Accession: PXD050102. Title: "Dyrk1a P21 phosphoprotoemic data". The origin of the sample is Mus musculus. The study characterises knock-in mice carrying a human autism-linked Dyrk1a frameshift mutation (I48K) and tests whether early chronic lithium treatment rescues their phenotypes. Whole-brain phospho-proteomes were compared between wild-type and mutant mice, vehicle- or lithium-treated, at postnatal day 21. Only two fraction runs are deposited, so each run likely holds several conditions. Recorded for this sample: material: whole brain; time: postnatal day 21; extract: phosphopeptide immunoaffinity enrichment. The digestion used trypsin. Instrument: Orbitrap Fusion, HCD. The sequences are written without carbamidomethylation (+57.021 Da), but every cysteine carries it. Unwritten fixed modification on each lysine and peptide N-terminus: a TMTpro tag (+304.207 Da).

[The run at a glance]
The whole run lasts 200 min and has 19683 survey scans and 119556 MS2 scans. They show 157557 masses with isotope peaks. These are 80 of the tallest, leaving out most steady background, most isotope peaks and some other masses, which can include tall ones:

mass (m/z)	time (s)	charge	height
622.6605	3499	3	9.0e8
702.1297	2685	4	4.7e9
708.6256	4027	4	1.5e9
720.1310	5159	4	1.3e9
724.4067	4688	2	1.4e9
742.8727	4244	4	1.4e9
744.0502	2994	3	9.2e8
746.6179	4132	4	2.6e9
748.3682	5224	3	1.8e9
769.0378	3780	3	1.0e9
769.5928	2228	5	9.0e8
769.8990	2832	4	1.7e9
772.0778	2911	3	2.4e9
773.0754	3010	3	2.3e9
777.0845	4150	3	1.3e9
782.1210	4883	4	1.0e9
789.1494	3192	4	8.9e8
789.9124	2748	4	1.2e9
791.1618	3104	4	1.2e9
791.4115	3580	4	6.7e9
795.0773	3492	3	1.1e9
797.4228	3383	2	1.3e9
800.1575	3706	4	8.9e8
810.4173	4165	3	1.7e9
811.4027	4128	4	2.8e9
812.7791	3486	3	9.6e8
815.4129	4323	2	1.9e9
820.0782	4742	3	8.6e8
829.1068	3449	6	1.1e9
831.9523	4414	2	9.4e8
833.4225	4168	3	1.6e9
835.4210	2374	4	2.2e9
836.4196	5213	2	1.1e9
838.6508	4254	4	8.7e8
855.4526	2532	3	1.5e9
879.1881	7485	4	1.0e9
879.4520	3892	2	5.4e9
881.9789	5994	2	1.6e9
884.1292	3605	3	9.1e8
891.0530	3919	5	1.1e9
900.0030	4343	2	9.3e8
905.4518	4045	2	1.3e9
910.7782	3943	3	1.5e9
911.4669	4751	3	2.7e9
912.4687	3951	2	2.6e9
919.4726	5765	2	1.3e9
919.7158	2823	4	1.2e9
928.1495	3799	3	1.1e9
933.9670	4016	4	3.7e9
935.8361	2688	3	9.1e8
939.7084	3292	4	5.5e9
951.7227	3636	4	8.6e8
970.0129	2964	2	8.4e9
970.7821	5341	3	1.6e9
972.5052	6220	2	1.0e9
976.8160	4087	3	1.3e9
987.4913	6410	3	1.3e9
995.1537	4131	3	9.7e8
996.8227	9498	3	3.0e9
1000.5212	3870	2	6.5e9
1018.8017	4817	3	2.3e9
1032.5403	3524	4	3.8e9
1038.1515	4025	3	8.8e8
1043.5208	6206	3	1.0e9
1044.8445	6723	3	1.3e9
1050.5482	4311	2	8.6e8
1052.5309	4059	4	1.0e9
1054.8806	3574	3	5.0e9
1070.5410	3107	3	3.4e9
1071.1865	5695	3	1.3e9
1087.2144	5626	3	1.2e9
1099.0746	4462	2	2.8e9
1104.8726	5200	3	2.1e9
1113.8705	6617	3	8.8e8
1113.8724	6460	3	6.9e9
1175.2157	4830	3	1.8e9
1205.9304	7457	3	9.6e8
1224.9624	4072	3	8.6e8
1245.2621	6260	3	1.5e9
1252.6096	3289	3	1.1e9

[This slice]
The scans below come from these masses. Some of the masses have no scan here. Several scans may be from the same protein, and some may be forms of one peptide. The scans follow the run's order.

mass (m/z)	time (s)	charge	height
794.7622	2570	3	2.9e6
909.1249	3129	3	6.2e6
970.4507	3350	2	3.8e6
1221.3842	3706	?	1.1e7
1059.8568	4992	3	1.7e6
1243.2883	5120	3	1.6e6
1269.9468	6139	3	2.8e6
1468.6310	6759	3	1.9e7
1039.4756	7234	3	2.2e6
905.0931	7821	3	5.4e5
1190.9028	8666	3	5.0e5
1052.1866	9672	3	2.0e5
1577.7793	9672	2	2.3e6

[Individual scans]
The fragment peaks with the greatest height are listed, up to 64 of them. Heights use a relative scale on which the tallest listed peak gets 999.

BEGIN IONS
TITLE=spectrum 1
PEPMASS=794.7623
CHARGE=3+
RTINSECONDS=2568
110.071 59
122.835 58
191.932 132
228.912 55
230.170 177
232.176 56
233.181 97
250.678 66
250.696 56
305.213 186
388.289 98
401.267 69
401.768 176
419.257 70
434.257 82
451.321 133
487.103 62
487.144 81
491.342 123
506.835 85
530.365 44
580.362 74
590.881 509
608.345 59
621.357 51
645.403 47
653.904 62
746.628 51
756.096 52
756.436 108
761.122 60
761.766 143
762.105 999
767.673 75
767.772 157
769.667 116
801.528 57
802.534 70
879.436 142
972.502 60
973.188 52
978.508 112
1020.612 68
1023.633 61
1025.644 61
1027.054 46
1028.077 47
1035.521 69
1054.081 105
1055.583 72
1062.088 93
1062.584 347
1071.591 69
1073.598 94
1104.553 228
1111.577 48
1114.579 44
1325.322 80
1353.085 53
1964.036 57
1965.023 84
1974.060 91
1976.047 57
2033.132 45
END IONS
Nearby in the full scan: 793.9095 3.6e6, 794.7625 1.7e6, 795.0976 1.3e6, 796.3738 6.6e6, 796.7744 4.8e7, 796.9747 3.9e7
ID: NTTEEVGS[Phospho]PAKEK
Confidence: 0.99
Fragment annotation: 451.321 (y1+); 580.362 (y2+); 506.835 (y3++); 590.881 (y5++); 1964.036 (y12+); 419.257 (b1+); 621.357 (b3+); 879.436 (b5+); 978.508 (b6+); 1035.521 (b7+); 653.904 (y7-H3PO4++); 1104.553 (b8-H3PO4+); 762.105 (prec-H3PO4+++); 305.213 (cleaved tag)

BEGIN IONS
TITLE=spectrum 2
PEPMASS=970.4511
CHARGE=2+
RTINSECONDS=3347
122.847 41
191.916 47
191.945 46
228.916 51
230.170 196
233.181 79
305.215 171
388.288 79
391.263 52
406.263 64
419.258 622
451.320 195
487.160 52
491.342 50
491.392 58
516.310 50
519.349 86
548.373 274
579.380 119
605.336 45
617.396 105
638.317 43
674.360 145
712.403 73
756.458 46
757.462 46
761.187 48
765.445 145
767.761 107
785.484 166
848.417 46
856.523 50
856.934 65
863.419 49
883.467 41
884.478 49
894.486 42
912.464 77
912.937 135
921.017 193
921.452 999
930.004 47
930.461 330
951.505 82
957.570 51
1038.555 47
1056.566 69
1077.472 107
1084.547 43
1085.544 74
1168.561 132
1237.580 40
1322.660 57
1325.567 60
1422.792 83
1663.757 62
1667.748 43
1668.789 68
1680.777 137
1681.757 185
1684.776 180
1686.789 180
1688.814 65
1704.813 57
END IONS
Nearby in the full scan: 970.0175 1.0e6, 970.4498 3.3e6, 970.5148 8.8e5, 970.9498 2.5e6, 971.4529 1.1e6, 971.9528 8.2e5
ID: NWS[Phospho]GCGEGEQK
Confidence: 0.99
Fragment annotation: 451.320 (y1+); 579.380 (y2+); 765.445 (y4+); 894.486 (y5+); 951.505 (y6+); 1168.561 (y8+); 419.258 (b1+); 605.336 (b2+); 1237.580 (y9-H3PO4+); 674.360 (b3-H3PO4+); 1077.472 (b7-H3PO4+); 391.263 (a1+); 921.452 (prec-H3PO4++); 305.215 (cleaved tag)

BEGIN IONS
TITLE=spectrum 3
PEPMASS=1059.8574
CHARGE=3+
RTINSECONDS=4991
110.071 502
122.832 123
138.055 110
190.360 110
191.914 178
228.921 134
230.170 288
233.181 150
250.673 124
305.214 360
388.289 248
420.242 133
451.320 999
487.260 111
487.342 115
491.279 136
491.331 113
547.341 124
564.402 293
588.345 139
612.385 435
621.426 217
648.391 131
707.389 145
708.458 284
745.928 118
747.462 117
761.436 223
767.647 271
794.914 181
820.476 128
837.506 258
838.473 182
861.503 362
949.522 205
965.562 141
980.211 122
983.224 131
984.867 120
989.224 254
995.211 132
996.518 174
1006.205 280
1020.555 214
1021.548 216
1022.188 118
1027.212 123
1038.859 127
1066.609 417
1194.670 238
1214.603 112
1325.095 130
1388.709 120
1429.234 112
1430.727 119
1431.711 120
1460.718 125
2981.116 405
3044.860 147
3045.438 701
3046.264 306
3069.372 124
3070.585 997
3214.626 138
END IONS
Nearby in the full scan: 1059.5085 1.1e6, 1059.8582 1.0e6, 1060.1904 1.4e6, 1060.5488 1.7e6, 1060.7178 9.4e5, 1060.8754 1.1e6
ID: DLSSLEAM[Oxidation]SEM[Oxidation]EAGS[Phospho]PENKK
Confidence: 0.65
Could also be: DLSSLEAM[Oxidation]S[Phospho]EM[Oxidation]EAGSPENKK (confidence 0.20)
The site of the modification is ambiguous.
Fragment annotation (first sequence): 451.320 (y1+); 612.385 (y5++); 420.242 (b1+); 707.389 (b4+); 820.476 (b5+); 949.522 (b6+); 1020.555 (b7+); 305.214 (cleaved tag)

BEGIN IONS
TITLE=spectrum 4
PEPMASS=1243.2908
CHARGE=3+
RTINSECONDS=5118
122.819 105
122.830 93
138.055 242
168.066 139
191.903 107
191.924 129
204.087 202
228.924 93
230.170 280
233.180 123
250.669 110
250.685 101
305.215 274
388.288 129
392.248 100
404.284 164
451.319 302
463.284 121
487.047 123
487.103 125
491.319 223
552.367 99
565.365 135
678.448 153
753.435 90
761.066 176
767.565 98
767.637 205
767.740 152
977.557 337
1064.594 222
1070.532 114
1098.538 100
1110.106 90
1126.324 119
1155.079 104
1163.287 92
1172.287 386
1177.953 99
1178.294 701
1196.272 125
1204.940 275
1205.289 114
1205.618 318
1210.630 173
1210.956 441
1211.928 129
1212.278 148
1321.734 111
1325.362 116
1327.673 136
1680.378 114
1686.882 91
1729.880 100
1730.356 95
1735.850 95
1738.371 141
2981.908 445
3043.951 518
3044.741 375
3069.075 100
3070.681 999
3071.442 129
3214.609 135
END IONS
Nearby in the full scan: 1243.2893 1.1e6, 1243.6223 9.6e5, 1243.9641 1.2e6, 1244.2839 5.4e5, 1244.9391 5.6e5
ID: SAQGT[Phospho]ESGKDSEQENGLGSLSPSDLNK
Confidence: 0.60
Could also be: SAQGTES[Phospho]GKDSEQENGLGSLSPSDLNK (confidence 0.20); SAQGTESGKDS[Phospho]EQENGLGSLSPSDLNK (confidence 0.10)
The site of the modification is ambiguous.
Fragment annotation (first sequence): 451.319 (y1+); 565.365 (y2+); 678.448 (y3+); 977.557 (y6+); 1064.594 (y7+); 1321.734 (y10+); 392.248 (b1+); 463.284 (b2+); 1098.538 (b16-H3PO4++); 1155.079 (b17-H3PO4++); 1210.630 (prec-H3PO4+++); 305.215 (cleaved tag); 1210.956 (prec-H3PO4+++ isotope)

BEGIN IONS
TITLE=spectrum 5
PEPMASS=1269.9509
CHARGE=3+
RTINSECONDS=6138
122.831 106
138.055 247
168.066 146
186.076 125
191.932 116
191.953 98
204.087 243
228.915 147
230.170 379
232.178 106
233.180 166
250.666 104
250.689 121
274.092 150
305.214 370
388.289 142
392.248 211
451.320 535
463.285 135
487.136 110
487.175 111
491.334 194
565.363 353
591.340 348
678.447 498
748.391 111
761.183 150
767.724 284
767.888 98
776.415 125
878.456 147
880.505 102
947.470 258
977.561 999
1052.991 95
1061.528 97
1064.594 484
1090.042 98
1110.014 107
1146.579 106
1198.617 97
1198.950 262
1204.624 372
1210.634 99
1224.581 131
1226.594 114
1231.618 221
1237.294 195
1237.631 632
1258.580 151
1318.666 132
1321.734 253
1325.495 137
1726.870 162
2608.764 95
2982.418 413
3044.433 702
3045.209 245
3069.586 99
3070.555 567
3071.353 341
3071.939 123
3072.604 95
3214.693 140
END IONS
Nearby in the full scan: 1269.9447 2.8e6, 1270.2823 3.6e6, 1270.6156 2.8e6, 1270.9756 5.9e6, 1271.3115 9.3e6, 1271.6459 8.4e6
ID: SAQGTES[Phospho]GKDS[Phospho]EQENGLGSLSPSDLNK
Confidence: 0.95
Fragment annotation: 451.320 (y1+); 565.363 (y2+); 678.447 (y3+); 880.505 (y5+); 977.561 (y6+); 1064.594 (y7+); 1321.734 (y10+); 392.248 (b1+); 463.285 (b2+); 591.340 (b3+); 878.456 (b6+); 767.888 (b9++); 947.470 (b7-H3PO4+); 776.415 (b10-H3PO4++); 1052.991 (b14-H3PO4++); 1110.014 (b15-H3PO4++); 1237.294 (prec-H3PO4+++); 305.214 (cleaved tag); 1237.631 (prec-H3PO4+++ isotope)

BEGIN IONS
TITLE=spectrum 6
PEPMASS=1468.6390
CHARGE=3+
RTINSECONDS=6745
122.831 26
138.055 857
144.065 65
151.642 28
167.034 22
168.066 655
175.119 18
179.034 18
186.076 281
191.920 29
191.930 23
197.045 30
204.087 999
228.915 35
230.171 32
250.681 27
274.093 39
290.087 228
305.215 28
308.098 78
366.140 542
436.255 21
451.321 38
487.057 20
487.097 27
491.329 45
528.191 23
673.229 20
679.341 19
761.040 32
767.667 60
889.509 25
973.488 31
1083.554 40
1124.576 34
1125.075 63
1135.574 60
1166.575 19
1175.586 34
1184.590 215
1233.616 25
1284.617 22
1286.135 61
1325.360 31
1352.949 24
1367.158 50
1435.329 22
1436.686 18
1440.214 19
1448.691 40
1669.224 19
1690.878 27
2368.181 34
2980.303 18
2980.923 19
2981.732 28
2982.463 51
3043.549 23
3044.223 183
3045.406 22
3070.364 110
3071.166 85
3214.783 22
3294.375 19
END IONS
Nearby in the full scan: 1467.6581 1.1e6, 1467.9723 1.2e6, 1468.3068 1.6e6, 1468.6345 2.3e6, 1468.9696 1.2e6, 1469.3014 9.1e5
ID: GTAGNALMDGASQLVGENR, glycosylated (about 2239 Da of glycan, composition uncertain)
Confidence: 0.90
Fragment annotation: 175.119 (y1+); 889.509 (b7+); 1135.574 (b9+); 1690.878 (b15+); 138.055 (oxonium HexNAc fragment); 144.065 (oxonium HexNAc fragment); 168.066 (oxonium HexNAc-2H2O); 186.076 (oxonium HexNAc-H2O); 204.087 (oxonium HexNAc); 366.140 (oxonium HexHexNAc); 528.191 (oxonium Hex2HexNAc); 1184.590 (Y1++); 1286.135 (Y2++); 1367.158 (Y3++); 2368.181 (Y1+); 305.215 (cleaved tag)

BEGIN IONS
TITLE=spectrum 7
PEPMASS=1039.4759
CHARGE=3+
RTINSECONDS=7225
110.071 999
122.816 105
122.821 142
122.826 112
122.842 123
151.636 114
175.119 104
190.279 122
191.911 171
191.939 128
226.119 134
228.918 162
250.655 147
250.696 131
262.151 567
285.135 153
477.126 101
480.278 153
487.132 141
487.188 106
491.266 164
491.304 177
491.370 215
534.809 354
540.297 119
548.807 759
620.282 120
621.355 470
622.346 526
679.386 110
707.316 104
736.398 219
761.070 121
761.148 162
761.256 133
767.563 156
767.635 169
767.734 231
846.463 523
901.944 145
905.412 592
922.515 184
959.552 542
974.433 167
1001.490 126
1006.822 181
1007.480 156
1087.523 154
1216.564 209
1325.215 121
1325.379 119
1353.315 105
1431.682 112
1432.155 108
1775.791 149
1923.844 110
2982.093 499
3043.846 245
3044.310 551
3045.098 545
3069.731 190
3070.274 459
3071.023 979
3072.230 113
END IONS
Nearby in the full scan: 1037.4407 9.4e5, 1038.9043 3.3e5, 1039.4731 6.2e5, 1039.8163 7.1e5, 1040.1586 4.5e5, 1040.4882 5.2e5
ID: SQTPQLHFLDTDDEIS[Phospho]PTSWGDSR
Confidence: 0.99
Fragment annotation: 175.119 (y1+); 262.151 (y2+); 620.282 (y5+); 707.316 (y6+); 905.412 (y8+); 621.355 (b3+); 846.463 (b5+); 959.552 (b6+); 548.807 (b7++); 622.346 (b8++); 736.398 (b10++); 901.944 (b13++); 974.433 (y9-H3PO4+); 1087.523 (y10-H3PO4+); 1216.564 (y11-H3PO4+); 1775.791 (y16-H3PO4+); 540.297 (b7-NH3++); 1006.822 (prec-H3PO4+++); 226.119 (int(PQ)); 285.135 (int(HF)); 110.071 (H immonium)

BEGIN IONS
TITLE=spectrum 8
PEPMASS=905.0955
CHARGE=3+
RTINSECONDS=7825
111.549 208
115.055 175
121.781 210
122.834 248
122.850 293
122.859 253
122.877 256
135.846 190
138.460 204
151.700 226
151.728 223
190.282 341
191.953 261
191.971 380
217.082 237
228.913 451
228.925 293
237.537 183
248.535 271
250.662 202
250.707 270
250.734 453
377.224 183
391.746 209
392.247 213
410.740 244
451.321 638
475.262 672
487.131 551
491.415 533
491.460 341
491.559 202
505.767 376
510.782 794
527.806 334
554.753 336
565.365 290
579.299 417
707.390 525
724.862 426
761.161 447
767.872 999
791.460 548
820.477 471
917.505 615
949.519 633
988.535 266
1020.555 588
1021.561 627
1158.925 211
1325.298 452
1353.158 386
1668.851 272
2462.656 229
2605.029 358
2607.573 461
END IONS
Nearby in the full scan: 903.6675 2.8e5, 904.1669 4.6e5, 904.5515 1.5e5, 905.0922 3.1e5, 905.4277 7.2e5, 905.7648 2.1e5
ID: DLSSLEAMSEMEAGS[Phospho]PENK
Confidence: 0.99
Fragment annotation: 451.321 (y1+); 565.365 (y2+); 791.460 (y4+); 707.390 (b4+); 820.477 (b5+); 949.519 (b6+); 1020.555 (b7+); 917.505 (y6-H3PO4+); 988.535 (y7-H3PO4+); 392.247 (a1+); 1021.561 (b7+ isotope)

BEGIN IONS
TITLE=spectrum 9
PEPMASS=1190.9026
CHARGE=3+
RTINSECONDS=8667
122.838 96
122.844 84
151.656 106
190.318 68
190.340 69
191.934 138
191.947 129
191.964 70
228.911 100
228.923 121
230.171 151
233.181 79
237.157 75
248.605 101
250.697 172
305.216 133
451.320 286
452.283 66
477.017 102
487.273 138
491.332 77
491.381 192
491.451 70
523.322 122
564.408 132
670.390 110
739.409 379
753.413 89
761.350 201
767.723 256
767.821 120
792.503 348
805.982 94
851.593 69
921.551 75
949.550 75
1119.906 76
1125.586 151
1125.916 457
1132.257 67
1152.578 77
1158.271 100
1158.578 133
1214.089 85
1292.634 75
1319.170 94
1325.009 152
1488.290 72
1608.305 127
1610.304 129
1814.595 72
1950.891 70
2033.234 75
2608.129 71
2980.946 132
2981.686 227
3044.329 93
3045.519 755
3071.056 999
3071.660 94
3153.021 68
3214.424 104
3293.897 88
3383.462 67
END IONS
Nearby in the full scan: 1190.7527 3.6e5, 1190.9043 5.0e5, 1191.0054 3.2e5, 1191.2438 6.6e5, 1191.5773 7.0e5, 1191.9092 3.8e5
ID: FAFS[Phospho]PLS[Phospho]EEDEEDEQKEPMLK
Confidence: 0.99
Fragment annotation: 451.320 (y1+); 564.408 (y2+); 792.503 (y4+); 921.551 (y5+); 805.982 (y8++); 452.283 (b1+); 523.322 (b2+); 670.390 (b3+); 739.409 (b4-H3PO4+); 949.550 (b6-H3PO4+); 305.216 (cleaved tag)

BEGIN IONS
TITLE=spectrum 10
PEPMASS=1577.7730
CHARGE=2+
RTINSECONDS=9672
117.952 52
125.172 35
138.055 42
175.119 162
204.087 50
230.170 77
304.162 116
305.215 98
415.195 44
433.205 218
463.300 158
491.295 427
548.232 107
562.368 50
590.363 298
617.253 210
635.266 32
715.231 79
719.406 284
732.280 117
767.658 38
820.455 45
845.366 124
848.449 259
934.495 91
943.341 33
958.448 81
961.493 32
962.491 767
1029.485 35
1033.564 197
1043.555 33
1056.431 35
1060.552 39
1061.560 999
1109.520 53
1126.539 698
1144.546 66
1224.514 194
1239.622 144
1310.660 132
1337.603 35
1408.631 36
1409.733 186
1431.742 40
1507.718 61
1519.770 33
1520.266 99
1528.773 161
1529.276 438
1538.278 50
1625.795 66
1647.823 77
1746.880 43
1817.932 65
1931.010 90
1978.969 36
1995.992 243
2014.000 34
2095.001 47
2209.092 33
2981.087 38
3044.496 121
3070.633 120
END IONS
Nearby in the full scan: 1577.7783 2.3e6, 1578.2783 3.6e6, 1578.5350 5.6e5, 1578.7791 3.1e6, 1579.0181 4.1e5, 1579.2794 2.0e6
ID: WVEENVPSSVTDVALPALLDS[Phospho]DEER
Confidence: 0.99
Fragment annotation: 175.119 (y1+); 304.162 (y2+); 433.205 (y3+); 548.232 (y4+); 715.231 (y5+); 943.341 (y7+); 1056.431 (y8+); 1224.514 (y10+); 1337.603 (y11+); 1408.631 (y12+); 1507.718 (y13+); 491.295 (b1+); 590.363 (b2+); 719.406 (b3+); 848.449 (b4+); 962.491 (b5+); 1061.560 (b6+); 1431.742 (b10+); 1647.823 (b12+); 1746.880 (b13+); 1817.932 (b14+); 1931.010 (b15+); 415.195 (y3-H2O+); 617.253 (y5-H3PO4+); 732.280 (y6-H3PO4+); 845.366 (y7-H3PO4+); 958.448 (y8-H3PO4+); 1029.485 (y9-H3PO4+); 1126.539 (y10-H3PO4+); 1239.622 (y11-H3PO4+); 1310.660 (y12-H3PO4+); 1409.733 (y13-H3PO4+); 1625.795 (y15-H3PO4+); 1995.992 (y19-H3PO4+); 2209.092 (y21-H3PO4+); 1043.555 (b6-H2O+); 463.300 (a1+); 562.368 (a2+); 820.455 (a4+); 934.495 (a5+); 1033.564 (a6+); 1528.773 (prec-H3PO4++); 305.215 (cleaved tag); 1529.276 (prec-H3PO4++ isotope)

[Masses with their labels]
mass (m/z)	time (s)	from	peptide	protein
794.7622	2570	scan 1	NTTEEVGS[Phospho]PAKEK	Tut7
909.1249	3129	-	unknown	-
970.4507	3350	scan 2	NWS[Phospho]GCGEGEQK	Smg6
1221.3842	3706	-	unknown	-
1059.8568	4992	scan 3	DLSSLEAM[Oxidation]SEM[Oxidation]EAGS[Phospho]PENKK (site uncertain)	Tut7
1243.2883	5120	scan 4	SAQGT[Phospho]ESGKDSEQENGLGSLSPSDLNK (site uncertain)	Smg6
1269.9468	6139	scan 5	SAQGTES[Phospho]GKDS[Phospho]EQENGLGSLSPSDLNK	Smg6
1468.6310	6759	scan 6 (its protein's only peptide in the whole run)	GTAGNALMDGASQLVGENR, glycosylated (about 2239 Da of glycan, composition uncertain)	Fgb (rests on one peptide)
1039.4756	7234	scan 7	SQTPQLHFLDTDDEIS[Phospho]PTSWGDSR	Smg6
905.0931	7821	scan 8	DLSSLEAMSEMEAGS[Phospho]PENK	Tut7
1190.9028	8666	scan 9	FAFS[Phospho]PLS[Phospho]EEDEEDEQKEPMLK	Tmem87a
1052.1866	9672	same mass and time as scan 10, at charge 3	WVEENVPSSVTDVALPALLDS[Phospho]DEER	Tmem87a
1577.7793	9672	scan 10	WVEENVPSSVTDVALPALLDS[Phospho]DEER	Tmem87a

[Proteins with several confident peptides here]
- Scans 1, 3 and 8: 3 peptides of Terminal uridylyltransferase 7 (Tut7, Q5BLK4). These scans cover residues 158-177 and 698-710 of its 1491 residues.
- Scans 2, 4, 5 and 7: 3 peptides of Telomerase-binding protein EST1A (Smg6, P61406). These scans cover residues 329-339, 468-491 and 863-889 of its 1418 residues.
- Scans 9 and 10: 2 peptides of Transmembrane protein 87A (Tmem87a, Q8BXN9). These scans cover residues 469-489 and 520-544 of its 555 residues.